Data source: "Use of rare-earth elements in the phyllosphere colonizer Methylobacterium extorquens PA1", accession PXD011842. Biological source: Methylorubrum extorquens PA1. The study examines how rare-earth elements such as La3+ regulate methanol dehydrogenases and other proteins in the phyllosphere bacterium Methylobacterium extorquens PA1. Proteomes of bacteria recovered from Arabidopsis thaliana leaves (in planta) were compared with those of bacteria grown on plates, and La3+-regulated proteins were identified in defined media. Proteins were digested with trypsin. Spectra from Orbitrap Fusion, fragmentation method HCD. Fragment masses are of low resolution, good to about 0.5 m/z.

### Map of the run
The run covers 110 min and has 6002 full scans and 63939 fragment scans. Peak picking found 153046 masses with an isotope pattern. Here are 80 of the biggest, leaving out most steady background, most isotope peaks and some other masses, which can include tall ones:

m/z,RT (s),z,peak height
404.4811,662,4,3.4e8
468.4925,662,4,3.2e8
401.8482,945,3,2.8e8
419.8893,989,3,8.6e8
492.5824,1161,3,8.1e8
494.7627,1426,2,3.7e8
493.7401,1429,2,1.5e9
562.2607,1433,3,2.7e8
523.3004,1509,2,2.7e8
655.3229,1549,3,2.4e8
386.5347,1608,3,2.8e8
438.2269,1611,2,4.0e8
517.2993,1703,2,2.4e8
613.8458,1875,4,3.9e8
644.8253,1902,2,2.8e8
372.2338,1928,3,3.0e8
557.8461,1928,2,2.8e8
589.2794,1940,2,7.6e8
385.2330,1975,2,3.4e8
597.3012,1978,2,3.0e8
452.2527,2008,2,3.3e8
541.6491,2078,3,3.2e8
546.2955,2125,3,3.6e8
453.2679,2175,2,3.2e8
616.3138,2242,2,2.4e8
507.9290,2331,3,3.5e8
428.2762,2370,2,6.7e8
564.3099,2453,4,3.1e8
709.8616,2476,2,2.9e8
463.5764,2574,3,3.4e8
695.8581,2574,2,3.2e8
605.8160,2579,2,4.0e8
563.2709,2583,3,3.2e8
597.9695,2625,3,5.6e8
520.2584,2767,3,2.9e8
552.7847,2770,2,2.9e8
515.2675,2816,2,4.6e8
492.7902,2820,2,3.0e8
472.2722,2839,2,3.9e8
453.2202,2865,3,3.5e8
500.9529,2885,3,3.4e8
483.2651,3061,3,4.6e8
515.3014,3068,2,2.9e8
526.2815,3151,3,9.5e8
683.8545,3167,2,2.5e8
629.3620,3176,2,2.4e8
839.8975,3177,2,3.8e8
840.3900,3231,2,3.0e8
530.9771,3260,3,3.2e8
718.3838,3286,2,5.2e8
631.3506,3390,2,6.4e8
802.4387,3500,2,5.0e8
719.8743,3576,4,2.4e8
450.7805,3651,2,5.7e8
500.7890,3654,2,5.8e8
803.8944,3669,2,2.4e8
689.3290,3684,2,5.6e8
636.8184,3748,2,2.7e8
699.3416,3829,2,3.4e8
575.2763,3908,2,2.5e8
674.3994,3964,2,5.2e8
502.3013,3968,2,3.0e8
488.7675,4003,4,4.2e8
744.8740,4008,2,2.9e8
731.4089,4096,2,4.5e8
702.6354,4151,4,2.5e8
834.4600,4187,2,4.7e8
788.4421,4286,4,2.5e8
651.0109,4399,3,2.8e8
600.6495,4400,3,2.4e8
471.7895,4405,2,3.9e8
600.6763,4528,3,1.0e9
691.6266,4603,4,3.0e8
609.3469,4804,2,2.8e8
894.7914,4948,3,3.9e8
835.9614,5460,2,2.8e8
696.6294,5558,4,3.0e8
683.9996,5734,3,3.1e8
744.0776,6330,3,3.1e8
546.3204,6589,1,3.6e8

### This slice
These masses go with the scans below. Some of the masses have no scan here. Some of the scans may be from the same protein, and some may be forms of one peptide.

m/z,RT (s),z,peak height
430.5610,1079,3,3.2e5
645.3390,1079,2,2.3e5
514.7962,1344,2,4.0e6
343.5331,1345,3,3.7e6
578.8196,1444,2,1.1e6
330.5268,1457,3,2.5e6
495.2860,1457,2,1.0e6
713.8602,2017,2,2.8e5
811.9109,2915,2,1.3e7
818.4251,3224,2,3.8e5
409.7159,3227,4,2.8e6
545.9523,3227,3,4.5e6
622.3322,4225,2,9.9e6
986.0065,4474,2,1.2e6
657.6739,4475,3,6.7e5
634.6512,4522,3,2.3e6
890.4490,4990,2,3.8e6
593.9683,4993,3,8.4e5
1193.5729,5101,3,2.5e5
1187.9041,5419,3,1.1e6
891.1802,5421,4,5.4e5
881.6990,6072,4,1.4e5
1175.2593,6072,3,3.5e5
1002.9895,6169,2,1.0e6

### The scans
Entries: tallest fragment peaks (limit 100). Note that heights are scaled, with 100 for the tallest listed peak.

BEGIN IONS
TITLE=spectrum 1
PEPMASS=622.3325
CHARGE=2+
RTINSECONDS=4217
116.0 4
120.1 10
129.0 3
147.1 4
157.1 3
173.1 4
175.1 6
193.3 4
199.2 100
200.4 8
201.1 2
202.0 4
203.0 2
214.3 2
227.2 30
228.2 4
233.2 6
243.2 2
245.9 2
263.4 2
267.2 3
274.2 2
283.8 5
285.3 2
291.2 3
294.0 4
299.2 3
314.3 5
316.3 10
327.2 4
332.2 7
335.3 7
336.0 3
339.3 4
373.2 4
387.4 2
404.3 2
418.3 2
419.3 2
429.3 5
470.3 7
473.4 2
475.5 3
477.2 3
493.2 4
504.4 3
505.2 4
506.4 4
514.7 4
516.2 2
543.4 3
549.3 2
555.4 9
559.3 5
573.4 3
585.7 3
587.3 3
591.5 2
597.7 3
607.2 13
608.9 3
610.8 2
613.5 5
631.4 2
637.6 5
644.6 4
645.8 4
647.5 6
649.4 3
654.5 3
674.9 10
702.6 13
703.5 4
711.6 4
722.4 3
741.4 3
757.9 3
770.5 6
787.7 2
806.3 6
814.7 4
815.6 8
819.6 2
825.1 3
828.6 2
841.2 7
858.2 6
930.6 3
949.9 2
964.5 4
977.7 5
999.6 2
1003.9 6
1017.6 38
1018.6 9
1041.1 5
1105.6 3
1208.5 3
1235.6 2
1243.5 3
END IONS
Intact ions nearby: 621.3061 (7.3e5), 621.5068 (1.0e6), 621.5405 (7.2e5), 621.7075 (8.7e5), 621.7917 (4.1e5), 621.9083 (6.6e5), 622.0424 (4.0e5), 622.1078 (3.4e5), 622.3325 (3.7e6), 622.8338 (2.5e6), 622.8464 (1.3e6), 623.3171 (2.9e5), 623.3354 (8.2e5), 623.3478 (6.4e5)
Candidates, best first:
- IISDIFGYTSK 99%
Source protein: Methylmalonyl-CoA mutase (Q84FZ1, Methylorubrum extorquens)
Peak annotations: 335.3 [y3] | 555.4 [y5] | 702.6 [y6] | 815.6 [y7] | 930.6 [y8] | 1017.6 [y9] | 227.2 [b2] | 314.3 [b3] | 429.3 [b4] | 999.6 [y9-H2O] | 199.2 [a2] | 120.1 [Imm-F] | 703.5 [y6 isotope] | 1018.6 [y9 isotope]

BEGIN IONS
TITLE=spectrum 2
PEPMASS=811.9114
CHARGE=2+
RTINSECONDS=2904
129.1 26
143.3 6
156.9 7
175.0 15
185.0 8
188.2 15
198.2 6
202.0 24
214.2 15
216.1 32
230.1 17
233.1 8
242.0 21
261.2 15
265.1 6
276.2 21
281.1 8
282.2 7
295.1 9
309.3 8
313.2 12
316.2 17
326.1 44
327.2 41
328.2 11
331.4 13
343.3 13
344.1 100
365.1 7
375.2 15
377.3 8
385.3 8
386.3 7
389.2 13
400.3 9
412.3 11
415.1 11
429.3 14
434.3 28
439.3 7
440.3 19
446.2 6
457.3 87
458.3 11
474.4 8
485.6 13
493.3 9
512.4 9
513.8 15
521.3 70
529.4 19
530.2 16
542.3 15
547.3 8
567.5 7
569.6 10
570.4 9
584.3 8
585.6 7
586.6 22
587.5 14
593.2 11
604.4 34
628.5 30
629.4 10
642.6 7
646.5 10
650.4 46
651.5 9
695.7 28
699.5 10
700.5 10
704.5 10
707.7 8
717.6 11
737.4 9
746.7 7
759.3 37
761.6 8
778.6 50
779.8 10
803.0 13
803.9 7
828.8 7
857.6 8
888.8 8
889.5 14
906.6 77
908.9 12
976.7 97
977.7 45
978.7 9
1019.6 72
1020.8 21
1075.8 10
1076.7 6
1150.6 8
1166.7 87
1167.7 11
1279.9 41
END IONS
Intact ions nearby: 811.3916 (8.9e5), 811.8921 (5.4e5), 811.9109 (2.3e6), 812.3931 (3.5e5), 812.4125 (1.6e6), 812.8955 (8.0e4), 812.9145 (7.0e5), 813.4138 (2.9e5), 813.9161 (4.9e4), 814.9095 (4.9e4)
Candidates, best first:
- NTQLFLQQESGTTR 99%
Source protein: Methylmalonyl-CoA mutase (Q84FZ1, Methylorubrum extorquens)
Peak annotations: 175.0 [y1] | 276.2 [y2] | 377.3 [y3] | 434.3 [y4] | 521.3 [y5] | 650.4 [y6] | 778.6 [y7] | 906.6 [y8] | 1019.6 [y9] | 1166.7 [y10] | 1279.9 [y11] | 704.5 [y12²⁺] | 216.1 [b2] | 344.1 [b3] | 457.3 [b4] | 604.4 [b5] | 717.6 [b6] | 889.5 [y8-NH3] | 198.2 [b2-H2O] | 326.1 [b3-H2O] | 439.3 [b4-H2O] | 440.3 [b4-NH3] | 699.5 [b6-H2O] | 188.2 [a2] | 316.2 [a3] | 429.3 [a4] | 803.0 [precursor-H2O²⁺] | 458.3 [b4 isotope] | 651.5 [y6 isotope] | 779.8 [y7 isotope] | 1020.8 [y9 isotope] | 1167.7 [y10 isotope]

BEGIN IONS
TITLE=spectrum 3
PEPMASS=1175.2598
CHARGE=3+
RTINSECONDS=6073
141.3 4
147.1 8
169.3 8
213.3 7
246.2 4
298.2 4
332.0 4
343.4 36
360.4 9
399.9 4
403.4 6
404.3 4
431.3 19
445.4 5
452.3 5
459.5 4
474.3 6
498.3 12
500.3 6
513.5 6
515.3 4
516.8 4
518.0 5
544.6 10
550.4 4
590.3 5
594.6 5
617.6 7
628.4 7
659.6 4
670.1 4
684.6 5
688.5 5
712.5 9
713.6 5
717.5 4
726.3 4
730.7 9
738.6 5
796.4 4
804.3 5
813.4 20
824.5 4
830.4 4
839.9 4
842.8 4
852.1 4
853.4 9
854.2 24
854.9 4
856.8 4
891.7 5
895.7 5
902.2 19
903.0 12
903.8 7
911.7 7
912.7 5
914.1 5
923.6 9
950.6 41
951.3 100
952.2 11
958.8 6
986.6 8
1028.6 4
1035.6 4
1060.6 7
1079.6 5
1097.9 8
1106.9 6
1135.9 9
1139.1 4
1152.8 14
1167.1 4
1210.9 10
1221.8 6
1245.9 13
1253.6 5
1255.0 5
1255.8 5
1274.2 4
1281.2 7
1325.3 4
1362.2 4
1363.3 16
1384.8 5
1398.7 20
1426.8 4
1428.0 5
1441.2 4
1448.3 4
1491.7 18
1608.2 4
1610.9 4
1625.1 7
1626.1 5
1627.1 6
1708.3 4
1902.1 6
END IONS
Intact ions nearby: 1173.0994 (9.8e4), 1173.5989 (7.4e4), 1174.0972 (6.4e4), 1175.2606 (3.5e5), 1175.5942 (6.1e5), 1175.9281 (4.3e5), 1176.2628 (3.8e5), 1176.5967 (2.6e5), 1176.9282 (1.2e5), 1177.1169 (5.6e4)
Candidates, best first:
- IPDFASVAYAADGFKAPPPPAGEPWMTPEGIPVK 90%
Source protein: Methylmalonyl-CoA mutase (Q84FZ1, Methylorubrum extorquens)
Peak annotations: 343.4 [y3] | 513.5 [y5] | 1255.0 [y11] | 1441.2 [y13] | 902.2 [y17²⁺] | 950.6 [y18²⁺] | 544.6 [b5] | 730.7 [b7] | 1106.9 [b11] | 1221.8 [b12] | 1625.1 [b16] | 958.8 [b19²⁺] | 1135.9 [b23²⁺] | 712.5 [b7-H2O] | 713.6 [b7-H2O isotope] | 1626.1 [b16 isotope]

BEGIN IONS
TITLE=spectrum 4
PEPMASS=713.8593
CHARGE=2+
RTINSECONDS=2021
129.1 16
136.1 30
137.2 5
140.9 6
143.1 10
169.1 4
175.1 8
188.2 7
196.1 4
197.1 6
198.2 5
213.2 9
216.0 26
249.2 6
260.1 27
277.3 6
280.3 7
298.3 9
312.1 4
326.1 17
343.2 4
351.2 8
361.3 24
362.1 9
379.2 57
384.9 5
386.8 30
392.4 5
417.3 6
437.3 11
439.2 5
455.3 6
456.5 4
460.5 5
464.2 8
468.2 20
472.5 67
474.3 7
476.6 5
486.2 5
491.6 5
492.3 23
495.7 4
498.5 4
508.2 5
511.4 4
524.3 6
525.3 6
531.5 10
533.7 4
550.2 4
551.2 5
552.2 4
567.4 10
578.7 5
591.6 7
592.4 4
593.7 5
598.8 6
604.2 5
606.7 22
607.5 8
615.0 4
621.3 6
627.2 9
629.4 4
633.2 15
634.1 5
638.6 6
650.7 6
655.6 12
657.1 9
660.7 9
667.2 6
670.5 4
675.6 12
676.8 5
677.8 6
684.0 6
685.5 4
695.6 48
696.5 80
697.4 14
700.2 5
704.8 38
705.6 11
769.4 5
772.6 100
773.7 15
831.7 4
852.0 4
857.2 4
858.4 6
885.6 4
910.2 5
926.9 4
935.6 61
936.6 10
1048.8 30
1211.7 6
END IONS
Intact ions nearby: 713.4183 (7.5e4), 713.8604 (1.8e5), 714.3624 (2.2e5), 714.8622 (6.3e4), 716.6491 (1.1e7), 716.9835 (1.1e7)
Candidates, best first:
- NTYIYPPKGSMR 99%
Source protein: Methylmalonyl-CoA mutase (Q84FZ1, Methylorubrum extorquens)
Peak annotations: 175.1 [y1] | 675.6 [y6] | 772.6 [y7] | 386.8 [y7²⁺] | 935.6 [y8] | 468.2 [y8²⁺] | 1048.8 [y9] | 1211.7 [y10] | 606.7 [y10²⁺] | 657.1 [y11²⁺] | 216.0 [b2] | 379.2 [b3] | 492.3 [b4] | 655.6 [b5] | 361.3 [b3-H2O] | 474.3 [b4-H2O] | 831.7 [b7-H2O] | 188.2 [a2] | 351.2 [a3] | 627.2 [a5 or b11²⁺] | 704.8 [precursor-H2O²⁺] | 136.1 [Imm-Y] | 676.8 [y6 isotope] | 773.7 [y7 isotope] | 936.6 [y8 isotope]

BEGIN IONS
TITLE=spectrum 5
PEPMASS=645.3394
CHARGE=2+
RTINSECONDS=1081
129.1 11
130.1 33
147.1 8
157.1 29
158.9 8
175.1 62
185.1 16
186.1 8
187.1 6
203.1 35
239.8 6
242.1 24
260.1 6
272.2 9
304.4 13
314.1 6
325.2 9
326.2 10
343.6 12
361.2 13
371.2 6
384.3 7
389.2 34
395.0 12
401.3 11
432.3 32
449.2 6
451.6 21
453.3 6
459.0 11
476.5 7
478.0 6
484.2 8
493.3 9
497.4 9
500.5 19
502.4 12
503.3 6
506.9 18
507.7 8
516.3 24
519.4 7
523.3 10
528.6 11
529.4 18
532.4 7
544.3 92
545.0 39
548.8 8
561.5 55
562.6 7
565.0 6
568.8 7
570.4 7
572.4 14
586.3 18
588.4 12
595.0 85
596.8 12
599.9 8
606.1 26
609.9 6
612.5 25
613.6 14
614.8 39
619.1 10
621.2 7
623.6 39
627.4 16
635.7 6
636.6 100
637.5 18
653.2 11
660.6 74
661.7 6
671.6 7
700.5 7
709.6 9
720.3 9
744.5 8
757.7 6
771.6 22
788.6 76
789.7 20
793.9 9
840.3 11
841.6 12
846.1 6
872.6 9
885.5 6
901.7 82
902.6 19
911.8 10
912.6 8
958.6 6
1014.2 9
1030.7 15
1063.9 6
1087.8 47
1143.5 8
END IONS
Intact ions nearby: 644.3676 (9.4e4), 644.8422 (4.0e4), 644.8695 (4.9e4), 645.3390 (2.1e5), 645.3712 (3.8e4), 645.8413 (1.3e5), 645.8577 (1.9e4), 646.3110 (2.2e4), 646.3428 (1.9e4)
Candidates, best first:
- TTGELQVEKER 99%
Source protein: histidine kinase (TK0001_3604, A0A2N9ASC6, Methylorubrum extorquens)
Peak annotations: 304.4 [y2] | 432.3 [y3] | 561.5 [y4] | 660.6 [y5] | 788.6 [y6] | 395.0 [y6²⁺] | 901.7 [y7] | 451.6 [y7²⁺] | 1030.7 [y8] | 1087.8 [y9] | 595.0 [y10²⁺] | 203.1 [b2] | 260.1 [b3] | 389.2 [b4] | 502.4 [b5] | 771.6 [y6-NH3] | 185.1 [b2-H2O] | 242.1 [b3-H2O] | 371.2 [b4-H2O] | 484.2 [b5-H2O] | 612.5 [b6-H2O] | 841.6 [b8-NH3] | 361.2 [a4] | 175.1 [y1 or a2] | 544.3 [y9²⁺ or y4-NH3] | 636.6 [precursor-H2O²⁺] | 562.6 [y4 isotope] | 661.7 [y5 isotope] | 789.7 [y6 isotope] | 902.6 [y7 isotope]

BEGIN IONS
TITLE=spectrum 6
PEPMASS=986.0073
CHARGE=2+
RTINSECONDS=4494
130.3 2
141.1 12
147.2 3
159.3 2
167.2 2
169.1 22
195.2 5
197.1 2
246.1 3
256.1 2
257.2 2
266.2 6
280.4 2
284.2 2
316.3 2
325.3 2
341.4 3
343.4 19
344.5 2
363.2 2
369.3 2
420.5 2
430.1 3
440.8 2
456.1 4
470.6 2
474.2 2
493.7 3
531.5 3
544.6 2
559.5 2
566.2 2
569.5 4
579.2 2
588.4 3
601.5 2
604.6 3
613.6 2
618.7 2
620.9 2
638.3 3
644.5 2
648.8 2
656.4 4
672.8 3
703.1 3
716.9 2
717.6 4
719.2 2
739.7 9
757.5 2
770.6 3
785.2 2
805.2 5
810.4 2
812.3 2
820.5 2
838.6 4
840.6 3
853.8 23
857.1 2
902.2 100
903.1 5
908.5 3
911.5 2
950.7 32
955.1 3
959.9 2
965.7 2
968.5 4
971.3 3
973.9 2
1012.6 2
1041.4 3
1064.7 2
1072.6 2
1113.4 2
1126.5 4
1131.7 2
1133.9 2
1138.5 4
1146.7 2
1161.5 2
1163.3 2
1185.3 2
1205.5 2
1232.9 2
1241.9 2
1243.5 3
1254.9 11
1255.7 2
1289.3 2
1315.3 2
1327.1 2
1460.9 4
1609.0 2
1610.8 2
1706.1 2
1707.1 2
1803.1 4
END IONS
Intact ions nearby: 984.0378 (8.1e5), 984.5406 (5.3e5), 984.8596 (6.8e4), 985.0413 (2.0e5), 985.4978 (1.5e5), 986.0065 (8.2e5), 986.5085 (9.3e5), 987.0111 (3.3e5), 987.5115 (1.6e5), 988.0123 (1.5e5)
Compared with scan 3, the neutral mass is about 1552.76 Da lighter. Shared peaks include that scan's y3, y11, y17²⁺ and y18²⁺.
Candidates, best first:
- APPPPAGEPWMTPEGIPVK 99%
Source protein: Methylmalonyl-CoA mutase (Q84FZ1, Methylorubrum extorquens)
Peak annotations: 147.2 [y1] | 343.4 [y3] | 739.7 [y7] | 840.6 [y8] | 1254.9 [y11] | 1609.0 [y15] | 805.2 [y15²⁺] | 853.8 [y16²⁺] | 1803.1 [y17] | 902.2 [y17²⁺] | 950.7 [y18²⁺] | 169.1 [b2] | 266.2 [b3] | 531.5 [b6] | 588.4 [b7] | 717.6 [b8] | 1131.7 [b11] | 141.1 [a2] | 159.3 [Imm-W]

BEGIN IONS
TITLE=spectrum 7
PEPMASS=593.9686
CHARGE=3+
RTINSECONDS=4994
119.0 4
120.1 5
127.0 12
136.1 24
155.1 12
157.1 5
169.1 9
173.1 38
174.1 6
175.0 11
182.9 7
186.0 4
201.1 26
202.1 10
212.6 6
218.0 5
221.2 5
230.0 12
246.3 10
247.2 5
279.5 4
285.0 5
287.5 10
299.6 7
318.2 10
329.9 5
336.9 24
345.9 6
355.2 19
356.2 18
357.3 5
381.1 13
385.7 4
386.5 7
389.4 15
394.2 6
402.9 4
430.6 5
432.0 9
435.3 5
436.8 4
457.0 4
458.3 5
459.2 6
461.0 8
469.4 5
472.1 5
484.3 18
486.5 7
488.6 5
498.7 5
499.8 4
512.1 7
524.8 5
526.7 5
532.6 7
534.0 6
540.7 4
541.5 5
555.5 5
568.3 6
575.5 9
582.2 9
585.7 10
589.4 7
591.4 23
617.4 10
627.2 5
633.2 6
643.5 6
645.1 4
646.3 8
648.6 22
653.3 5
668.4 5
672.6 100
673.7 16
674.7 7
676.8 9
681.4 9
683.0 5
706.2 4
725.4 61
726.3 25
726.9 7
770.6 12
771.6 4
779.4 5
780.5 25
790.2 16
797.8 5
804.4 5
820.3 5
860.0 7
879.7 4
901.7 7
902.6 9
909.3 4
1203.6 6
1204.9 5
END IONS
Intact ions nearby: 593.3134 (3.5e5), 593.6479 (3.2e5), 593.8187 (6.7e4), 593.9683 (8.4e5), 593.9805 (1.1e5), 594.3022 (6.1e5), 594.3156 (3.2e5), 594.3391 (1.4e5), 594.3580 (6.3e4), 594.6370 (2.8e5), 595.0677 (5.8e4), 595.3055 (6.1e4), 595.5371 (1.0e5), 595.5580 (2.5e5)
Candidates, best first:
- GPYPAMYVTQPWTIR 99%
Source protein: Methylmalonyl-CoA mutase (Q84FZ1, Methylorubrum extorquens)
Peak annotations: 175.0 [y1] | 389.4 [y3] | 575.5 [y4] | 672.6 [y5] | 336.9 [y5²⁺] | 901.7 [y7] | 155.1 [b2] | 318.2 [b3] | 486.5 [b5] | 617.4 [b6] | 780.5 [b7] | 136.1 [Imm-Y] | 673.7 [y5 isotope]

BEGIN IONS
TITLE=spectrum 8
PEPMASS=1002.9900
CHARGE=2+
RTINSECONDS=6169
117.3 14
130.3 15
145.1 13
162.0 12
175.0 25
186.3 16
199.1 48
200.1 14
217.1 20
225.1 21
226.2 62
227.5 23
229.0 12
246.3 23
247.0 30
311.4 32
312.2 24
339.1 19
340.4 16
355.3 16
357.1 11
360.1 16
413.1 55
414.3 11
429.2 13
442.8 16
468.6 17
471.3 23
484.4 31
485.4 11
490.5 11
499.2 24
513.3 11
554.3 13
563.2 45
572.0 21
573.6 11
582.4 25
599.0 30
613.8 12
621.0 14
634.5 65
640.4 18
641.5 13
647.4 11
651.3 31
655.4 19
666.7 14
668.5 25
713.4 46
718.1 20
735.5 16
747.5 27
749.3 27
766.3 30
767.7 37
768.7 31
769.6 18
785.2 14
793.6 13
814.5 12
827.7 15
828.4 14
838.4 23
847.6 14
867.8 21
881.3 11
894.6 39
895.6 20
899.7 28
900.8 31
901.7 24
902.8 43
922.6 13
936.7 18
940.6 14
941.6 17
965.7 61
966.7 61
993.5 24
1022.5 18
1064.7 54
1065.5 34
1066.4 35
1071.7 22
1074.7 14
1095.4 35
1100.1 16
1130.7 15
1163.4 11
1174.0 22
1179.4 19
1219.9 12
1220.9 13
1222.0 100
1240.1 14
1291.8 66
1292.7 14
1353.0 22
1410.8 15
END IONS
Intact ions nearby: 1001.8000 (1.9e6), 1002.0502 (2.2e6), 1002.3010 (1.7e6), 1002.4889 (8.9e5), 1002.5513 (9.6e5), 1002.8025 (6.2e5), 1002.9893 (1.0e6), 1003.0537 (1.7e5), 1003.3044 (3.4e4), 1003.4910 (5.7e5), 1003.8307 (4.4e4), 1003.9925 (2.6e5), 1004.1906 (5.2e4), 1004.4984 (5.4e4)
Candidates, best first: no peptide assigned

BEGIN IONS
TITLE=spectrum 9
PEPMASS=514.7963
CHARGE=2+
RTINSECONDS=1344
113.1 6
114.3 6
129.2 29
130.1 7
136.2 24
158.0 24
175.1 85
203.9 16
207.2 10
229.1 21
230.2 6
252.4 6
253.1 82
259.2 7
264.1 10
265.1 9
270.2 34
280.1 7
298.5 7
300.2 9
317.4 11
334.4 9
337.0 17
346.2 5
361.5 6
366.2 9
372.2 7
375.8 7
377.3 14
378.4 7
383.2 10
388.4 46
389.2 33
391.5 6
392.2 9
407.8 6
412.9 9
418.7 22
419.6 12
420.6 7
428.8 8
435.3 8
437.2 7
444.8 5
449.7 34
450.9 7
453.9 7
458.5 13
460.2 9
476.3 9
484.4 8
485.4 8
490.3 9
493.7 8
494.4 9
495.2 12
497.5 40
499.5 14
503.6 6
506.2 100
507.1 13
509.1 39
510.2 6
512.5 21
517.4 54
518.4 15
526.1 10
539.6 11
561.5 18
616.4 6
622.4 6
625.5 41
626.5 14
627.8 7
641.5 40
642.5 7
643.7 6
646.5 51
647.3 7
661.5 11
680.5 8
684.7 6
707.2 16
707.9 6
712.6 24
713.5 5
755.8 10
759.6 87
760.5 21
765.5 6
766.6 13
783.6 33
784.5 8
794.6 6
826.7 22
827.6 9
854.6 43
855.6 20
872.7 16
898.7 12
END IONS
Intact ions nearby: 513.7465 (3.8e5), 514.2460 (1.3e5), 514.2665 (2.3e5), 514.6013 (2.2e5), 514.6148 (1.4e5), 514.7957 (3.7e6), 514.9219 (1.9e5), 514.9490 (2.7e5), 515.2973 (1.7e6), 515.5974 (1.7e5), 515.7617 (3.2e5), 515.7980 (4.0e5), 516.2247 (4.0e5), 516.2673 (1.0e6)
Candidates, best first:
- LRIEEAAAR 99%
Source protein: Methylmalonyl-CoA mutase (Q84FZ1, Methylorubrum extorquens)
Peak annotations: 175.1 [y1] | 317.4 [y3] | 388.4 [y4] | 517.4 [y5] | 646.5 [y6] | 759.6 [y7] | 458.5 [y8²⁺] | 270.2 [b2] | 512.5 [b4] | 641.5 [b5] | 712.6 [b6] | 783.6 [b7] | 854.6 [b8] | 252.4 [b2-H2O] | 494.4 [b4-H2O] | 765.5 [b7-H2O] | 766.6 [b7-NH3] | 506.2 [precursor-H2O²⁺] | 518.4 [y5 isotope] | 642.5 [b5 isotope] | 647.3 [y6 isotope] | 713.5 [b6 isotope] | 760.5 [y7 isotope] | 784.5 [b7 isotope] | 855.6 [b8 isotope]

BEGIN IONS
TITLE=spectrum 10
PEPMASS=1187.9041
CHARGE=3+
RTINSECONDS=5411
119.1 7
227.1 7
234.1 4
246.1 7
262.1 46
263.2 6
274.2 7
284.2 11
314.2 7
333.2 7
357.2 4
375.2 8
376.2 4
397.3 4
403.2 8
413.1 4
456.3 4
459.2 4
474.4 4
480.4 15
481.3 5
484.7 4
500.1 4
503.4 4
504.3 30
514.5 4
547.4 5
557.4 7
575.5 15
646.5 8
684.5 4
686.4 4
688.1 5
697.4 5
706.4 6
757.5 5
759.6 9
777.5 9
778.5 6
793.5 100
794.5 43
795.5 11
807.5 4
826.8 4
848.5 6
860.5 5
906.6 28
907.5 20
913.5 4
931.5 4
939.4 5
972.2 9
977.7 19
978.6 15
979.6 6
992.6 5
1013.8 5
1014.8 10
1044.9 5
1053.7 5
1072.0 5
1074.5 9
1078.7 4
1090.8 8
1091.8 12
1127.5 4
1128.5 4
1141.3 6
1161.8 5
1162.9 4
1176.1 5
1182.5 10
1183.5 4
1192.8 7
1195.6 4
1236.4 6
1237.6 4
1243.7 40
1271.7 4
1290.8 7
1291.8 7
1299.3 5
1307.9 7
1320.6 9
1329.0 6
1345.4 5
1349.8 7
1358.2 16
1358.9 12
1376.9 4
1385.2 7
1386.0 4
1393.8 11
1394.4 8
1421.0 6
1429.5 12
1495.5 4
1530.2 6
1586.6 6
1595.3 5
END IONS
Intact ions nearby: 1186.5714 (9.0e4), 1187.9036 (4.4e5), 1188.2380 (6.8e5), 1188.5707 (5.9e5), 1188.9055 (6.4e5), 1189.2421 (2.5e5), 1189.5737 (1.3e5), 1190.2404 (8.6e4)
Candidates, best first:
- TC[Carbamidomethyl]IEAMAATQGGTQSLHTNALDEALALPTDFSAR 99%
Source protein: Methylmalonyl-CoA mutase (Q84FZ1, Methylorubrum extorquens)
Peak annotations: 333.2 [y3] | 480.4 [y4] | 793.5 [y7] | 397.3 [y7²⁺] | 906.6 [y8] | 977.7 [y9] | 1090.8 [y10] | 1161.8 [y11] | 1290.8 [y12] | 262.1 [b2] | 375.2 [b3] | 504.3 [b4] | 575.5 [b5] | 706.4 [b6] | 777.5 [b7] | 848.5 [b8] | 557.4 [b5-H2O] | 547.4 [a5] | 481.3 [y4 isotope] | 794.5 [y7 isotope] | 907.5 [y8 isotope] | 978.6 [y9 isotope] | 1162.9 [y11 isotope]

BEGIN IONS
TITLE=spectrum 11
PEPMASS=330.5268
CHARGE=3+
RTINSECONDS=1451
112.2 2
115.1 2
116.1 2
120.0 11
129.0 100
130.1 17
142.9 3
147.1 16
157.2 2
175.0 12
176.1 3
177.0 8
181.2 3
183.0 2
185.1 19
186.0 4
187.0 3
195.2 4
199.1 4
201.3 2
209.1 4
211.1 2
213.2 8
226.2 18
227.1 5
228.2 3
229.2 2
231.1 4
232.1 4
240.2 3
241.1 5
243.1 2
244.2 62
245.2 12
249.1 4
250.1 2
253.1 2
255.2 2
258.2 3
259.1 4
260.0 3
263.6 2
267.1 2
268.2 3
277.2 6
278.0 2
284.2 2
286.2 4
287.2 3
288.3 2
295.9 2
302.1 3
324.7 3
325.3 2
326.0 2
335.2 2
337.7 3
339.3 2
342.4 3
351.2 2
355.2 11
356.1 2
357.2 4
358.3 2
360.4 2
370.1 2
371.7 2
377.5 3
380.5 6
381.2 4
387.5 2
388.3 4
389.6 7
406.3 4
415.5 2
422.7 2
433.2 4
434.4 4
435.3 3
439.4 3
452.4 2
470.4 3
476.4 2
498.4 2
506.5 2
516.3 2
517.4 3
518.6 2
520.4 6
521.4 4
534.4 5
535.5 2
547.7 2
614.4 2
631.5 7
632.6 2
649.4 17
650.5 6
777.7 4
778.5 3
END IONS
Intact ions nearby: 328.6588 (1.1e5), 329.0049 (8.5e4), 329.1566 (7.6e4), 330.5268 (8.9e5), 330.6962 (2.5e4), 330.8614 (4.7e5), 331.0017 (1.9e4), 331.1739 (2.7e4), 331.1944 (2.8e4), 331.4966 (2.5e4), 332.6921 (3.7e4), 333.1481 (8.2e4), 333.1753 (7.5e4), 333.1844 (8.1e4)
Candidates, best first:
- LVKEFEPK 90%
Source protein: Methylmalonyl-CoA mutase (Q84FZ1, Methylorubrum extorquens)
Peak annotations: 147.1 [y1] | 244.2 [y2] | 649.4 [y5] | 213.2 [b2] | 470.4 [b4] | 129.0 [y1-H2O] | 226.2 [y2-H2O] | 355.2 [y3-H2O] | 195.2 [b2-H2O] | 185.1 [a2] | 120.0 [Imm-F] | 356.1 [y3-H2O isotope] | 650.5 [y5 isotope]

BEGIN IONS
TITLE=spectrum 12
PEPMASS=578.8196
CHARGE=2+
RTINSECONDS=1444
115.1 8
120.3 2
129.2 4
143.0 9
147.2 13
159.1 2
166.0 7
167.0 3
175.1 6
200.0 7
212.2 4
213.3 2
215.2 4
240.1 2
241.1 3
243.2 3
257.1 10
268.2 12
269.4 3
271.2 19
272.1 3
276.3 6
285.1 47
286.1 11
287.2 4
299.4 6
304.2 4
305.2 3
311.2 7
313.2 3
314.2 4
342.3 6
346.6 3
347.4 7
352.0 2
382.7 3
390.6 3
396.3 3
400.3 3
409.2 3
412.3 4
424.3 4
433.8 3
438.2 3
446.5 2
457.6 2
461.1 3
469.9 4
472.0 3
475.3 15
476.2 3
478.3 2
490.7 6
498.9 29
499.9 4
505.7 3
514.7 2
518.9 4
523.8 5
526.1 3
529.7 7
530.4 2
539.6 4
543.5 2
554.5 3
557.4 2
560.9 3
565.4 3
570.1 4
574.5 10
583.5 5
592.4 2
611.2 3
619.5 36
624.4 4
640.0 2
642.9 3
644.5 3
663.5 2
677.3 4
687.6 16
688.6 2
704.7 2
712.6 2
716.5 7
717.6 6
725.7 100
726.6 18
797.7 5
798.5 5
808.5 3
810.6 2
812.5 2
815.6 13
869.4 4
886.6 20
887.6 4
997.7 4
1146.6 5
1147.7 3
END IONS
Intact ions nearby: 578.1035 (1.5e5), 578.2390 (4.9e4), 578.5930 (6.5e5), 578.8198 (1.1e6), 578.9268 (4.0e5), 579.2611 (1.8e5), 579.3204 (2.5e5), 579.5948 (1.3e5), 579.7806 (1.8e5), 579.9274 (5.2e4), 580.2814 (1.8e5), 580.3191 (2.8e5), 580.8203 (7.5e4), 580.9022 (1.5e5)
Candidates, best first:
- AAQAQLVQAEK 99%
Source protein: histidine kinase (TK0001_3604, A0A2N9ASC6, Methylorubrum extorquens)
Peak annotations: 147.2 [y1] | 276.3 [y2] | 347.4 [y3] | 475.3 [y4] | 574.5 [y5] | 687.6 [y6] | 815.6 [y7] | 886.6 [y8] | 143.0 [b2] | 271.2 [b3] | 342.3 [b4] | 583.5 [b6] | 810.6 [b8] | 129.2 [y1-H2O] | 557.4 [y5-NH3] | 798.5 [y7-NH3] | 498.9 [y9-H2O²⁺] | 565.4 [b6-H2O] | 115.1 [a2] | 243.2 [a3] | 476.2 [y4 isotope] | 688.6 [y6 isotope] | 887.6 [y8 isotope]

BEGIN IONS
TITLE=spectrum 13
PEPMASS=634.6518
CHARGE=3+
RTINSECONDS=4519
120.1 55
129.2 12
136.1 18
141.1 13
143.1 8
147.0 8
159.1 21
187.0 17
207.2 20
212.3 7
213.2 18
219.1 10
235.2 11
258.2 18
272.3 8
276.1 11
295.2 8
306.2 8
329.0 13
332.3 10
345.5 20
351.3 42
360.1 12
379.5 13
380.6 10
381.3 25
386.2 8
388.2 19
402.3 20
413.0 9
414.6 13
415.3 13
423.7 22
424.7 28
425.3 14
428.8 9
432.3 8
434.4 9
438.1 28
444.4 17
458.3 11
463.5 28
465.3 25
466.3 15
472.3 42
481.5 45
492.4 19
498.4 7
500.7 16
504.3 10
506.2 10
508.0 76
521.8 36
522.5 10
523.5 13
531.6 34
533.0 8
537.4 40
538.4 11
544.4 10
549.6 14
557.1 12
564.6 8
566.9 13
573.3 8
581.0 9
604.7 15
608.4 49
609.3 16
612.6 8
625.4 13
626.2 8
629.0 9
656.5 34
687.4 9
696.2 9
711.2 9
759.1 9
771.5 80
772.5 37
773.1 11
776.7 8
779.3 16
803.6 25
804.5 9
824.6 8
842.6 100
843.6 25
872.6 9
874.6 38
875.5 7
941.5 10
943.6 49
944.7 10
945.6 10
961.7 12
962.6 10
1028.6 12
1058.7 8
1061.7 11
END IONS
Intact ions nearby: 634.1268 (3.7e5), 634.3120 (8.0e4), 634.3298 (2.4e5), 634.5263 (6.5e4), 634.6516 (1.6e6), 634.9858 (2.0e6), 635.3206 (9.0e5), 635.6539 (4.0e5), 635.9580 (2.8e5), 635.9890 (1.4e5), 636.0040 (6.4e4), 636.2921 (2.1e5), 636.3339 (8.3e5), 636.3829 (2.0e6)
Candidates, best first:
- SSRIPDFASVAYAADGFK 99%
Source protein: Methylmalonyl-CoA mutase (Q84FZ1, Methylorubrum extorquens)
Peak annotations: 351.3 [y3] | 466.3 [y4] | 537.4 [y5] | 608.4 [y6] | 771.5 [y7] | 386.2 [y7²⁺] | 842.6 [y8] | 1028.6 [y10] | 444.4 [b4] | 656.5 [b6] | 329.0 [b6²⁺] | 803.6 [b7] | 402.3 [b7²⁺] | 874.6 [b8] | 438.1 [b8²⁺] | 961.7 [b9] | 481.5 [b9²⁺] | 776.7 [b15²⁺] | 129.2 [y1-H2O] | 824.6 [y8-H2O] | 943.6 [b9-H2O] | 472.3 [b9-H2O²⁺] | 629.0 [precursor-H2O³⁺] | 120.1 [Imm-F] | 136.1 [Imm-Y] | 538.4 [y5 isotope] | 609.3 [y6 isotope] | 772.5 [y7 isotope] | 804.5 [b7 isotope] | 843.6 [y8 isotope] | 875.5 [b8 isotope] | 944.7 [b9-H2O isotope] | 962.6 [b9 isotope]

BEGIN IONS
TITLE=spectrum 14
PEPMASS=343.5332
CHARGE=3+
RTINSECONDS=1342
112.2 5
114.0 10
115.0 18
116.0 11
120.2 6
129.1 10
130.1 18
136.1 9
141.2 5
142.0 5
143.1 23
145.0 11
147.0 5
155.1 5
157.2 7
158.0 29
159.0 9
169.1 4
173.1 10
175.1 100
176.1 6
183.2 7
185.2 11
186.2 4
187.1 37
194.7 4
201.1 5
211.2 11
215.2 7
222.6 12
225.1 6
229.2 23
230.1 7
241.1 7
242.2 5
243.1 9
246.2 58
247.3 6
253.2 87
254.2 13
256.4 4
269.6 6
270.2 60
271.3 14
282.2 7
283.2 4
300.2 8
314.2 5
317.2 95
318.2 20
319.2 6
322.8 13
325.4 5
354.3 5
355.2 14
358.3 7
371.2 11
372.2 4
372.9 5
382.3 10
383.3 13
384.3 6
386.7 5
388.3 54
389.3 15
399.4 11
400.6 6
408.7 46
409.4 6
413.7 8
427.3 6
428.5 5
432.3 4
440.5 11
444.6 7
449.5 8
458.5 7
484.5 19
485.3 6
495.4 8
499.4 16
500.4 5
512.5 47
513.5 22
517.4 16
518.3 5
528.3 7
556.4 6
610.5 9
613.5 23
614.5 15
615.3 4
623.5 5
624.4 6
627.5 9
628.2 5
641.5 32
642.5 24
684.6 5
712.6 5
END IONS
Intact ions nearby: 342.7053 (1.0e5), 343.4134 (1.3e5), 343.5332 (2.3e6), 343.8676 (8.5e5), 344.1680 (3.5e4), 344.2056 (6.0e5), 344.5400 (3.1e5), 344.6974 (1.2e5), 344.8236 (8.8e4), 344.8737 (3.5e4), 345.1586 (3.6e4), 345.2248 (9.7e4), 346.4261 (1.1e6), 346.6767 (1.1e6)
Same neutral mass as scan 9, in a different charge state and at about the same time. The peaks in common include that scan's b2, b4, b5, y1, y3, y4 and y5.
Candidates, best first:
- LRIEEAAAR 99%
Source protein: Methylmalonyl-CoA mutase (Q84FZ1, Methylorubrum extorquens)
Peak annotations: 175.1 [y1] | 246.2 [y2] | 317.2 [y3] | 388.3 [y4] | 517.4 [y5] | 270.2 [b2] | 383.3 [b3] | 512.5 [b4] | 641.5 [b5] | 229.2 [y2-NH3] | 389.3 [y4 isotope] | 518.3 [y5 isotope]

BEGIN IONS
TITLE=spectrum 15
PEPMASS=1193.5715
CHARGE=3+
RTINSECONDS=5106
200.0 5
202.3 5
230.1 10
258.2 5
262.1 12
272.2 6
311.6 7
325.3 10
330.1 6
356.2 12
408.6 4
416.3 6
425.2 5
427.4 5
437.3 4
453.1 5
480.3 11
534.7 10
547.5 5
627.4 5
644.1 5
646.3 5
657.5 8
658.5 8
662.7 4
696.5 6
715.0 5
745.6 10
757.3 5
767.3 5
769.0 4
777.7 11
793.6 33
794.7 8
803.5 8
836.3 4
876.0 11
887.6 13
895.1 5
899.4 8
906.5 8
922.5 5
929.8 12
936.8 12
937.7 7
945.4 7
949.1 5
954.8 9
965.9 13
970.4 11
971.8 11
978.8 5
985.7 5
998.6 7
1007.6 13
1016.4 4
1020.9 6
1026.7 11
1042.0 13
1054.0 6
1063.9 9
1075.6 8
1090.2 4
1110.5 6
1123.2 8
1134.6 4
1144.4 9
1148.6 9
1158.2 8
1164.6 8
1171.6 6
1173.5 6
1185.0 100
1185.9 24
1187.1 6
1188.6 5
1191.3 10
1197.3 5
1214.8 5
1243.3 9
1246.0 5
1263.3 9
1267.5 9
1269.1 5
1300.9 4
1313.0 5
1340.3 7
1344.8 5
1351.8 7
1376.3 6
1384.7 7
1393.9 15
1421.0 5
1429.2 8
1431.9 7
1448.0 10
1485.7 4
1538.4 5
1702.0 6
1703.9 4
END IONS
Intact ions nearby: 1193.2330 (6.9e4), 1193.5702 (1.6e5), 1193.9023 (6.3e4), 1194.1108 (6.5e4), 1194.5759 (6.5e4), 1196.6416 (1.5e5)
Candidates, best first:
- TC[Carbamidomethyl]IEAM[Oxidation]AATQGGTQSLHTNALDEALALPTDFSAR picked at isotope +1 95%
Source protein: Methylmalonyl-CoA mutase (Q84FZ1, Methylorubrum extorquens)
Peak annotations: 480.3 [y4] | 696.5 [y6] | 793.6 [y7] | 906.5 [y8] | 1703.9 [y16] | 971.8 [y18²⁺] | 1214.8 [y23²⁺] | 1243.3 [y24²⁺] | 262.1 [b2] | 887.6 [b17²⁺] | 1075.6 [b10-H2O] | 794.7 [y7 isotope]

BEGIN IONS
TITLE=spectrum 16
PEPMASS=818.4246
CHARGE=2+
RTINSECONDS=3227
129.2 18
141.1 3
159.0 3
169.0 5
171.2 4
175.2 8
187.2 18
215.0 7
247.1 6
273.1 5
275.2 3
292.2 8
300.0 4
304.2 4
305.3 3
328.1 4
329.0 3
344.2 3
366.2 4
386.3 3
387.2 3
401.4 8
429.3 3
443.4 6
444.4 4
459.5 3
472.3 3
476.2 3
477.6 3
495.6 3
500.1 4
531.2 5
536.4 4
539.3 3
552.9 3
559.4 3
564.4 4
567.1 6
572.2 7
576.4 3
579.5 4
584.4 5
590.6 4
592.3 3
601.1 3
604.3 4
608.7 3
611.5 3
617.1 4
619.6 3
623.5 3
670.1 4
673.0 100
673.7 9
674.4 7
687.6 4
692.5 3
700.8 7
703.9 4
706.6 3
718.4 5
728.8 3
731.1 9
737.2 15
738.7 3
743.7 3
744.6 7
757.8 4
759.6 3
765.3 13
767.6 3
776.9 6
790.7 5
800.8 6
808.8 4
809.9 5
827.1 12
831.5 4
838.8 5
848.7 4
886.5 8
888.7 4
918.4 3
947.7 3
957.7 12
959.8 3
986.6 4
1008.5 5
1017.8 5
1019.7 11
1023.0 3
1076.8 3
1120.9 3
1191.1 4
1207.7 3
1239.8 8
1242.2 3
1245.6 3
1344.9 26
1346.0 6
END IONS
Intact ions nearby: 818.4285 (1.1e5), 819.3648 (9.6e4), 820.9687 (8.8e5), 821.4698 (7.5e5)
Candidates, best first:
- YKPDDEMKIDLLR 99%
Source protein: Methylmalonyl-CoA mutase (Q84FZ1, Methylorubrum extorquens)
Peak annotations: 175.2 [y1] | 401.4 [y3] | 888.7 [y7] | 1344.9 [y11] | 673.0 [y11²⁺] | 737.2 [y12²⁺] | 292.2 [b2] | 611.5 [y5-H2O] | 275.2 [b2-NH3] | 1346.0 [y11 isotope]

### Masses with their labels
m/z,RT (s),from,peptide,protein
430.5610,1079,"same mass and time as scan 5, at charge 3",TTGELQVEKER,histidine kinase (A0A2N9ASC6)
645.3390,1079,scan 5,TTGELQVEKER,histidine kinase (A0A2N9ASC6)
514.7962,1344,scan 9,LRIEEAAAR,Methylmalonyl-CoA mutase (Q84FZ1)
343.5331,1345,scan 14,LRIEEAAAR,Methylmalonyl-CoA mutase (Q84FZ1)
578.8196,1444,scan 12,AAQAQLVQAEK,histidine kinase (A0A2N9ASC6)
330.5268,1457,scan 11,LVKEFEPK,Methylmalonyl-CoA mutase (Q84FZ1)
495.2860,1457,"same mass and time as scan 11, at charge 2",LVKEFEPK,Methylmalonyl-CoA mutase (Q84FZ1)
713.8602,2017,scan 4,NTYIYPPKGSMR,Methylmalonyl-CoA mutase (Q84FZ1)
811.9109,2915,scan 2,NTQLFLQQESGTTR,Methylmalonyl-CoA mutase (Q84FZ1)
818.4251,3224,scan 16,YKPDDEMKIDLLR,Methylmalonyl-CoA mutase (Q84FZ1)
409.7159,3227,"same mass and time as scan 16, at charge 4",YKPDDEMKIDLLR,Methylmalonyl-CoA mutase (Q84FZ1)
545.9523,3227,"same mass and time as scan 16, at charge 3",YKPDDEMKIDLLR,Methylmalonyl-CoA mutase (Q84FZ1)
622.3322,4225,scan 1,IISDIFGYTSK,Methylmalonyl-CoA mutase (Q84FZ1)
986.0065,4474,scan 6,APPPPAGEPWMTPEGIPVK,Methylmalonyl-CoA mutase (Q84FZ1)
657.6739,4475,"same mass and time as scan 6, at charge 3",APPPPAGEPWMTPEGIPVK,Methylmalonyl-CoA mutase (Q84FZ1)
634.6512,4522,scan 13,SSRIPDFASVAYAADGFK,Methylmalonyl-CoA mutase (Q84FZ1)
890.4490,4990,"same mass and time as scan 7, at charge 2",GPYPAMYVTQPWTIR,Methylmalonyl-CoA mutase (Q84FZ1)
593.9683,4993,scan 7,GPYPAMYVTQPWTIR,Methylmalonyl-CoA mutase (Q84FZ1)
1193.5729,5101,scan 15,TC[Carbamidomethyl]IEAM[Oxidation]AATQGGTQSLHTNALDEALALPTDFSAR picked at isotope +1,Methylmalonyl-CoA mutase (Q84FZ1)
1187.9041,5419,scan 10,TC[Carbamidomethyl]IEAMAATQGGTQSLHTNALDEALALPTDFSAR,Methylmalonyl-CoA mutase (Q84FZ1)
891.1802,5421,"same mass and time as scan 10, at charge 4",TC[Carbamidomethyl]IEAMAATQGGTQSLHTNALDEALALPTDFSAR,Methylmalonyl-CoA mutase (Q84FZ1)
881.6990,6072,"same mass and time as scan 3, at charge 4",IPDFASVAYAADGFKAPPPPAGEPWMTPEGIPVK,Methylmalonyl-CoA mutase (Q84FZ1)
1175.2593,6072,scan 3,IPDFASVAYAADGFKAPPPPAGEPWMTPEGIPVK,Methylmalonyl-CoA mutase (Q84FZ1)
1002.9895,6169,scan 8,unlabelled,-

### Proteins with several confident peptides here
- Scans 1, 2, 3, 4, 6, 7, 9, 10, 11, 13, 14, 15 and 16: 11 peptides of Methylmalonyl-CoA mutase (Q84FZ1, Methylorubrum extorquens). These scans cover residues 2-38, 64-78, 199-221, 302-309, 339-372, 376-389, 435-443 and 461-473 of its 721 residues.
- Scans 5 and 12: 2 peptides of histidine kinase (TK0001_3604, A0A2N9ASC6, Methylorubrum extorquens). These scans cover residues 198-208 and 218-228 of its 471 residues.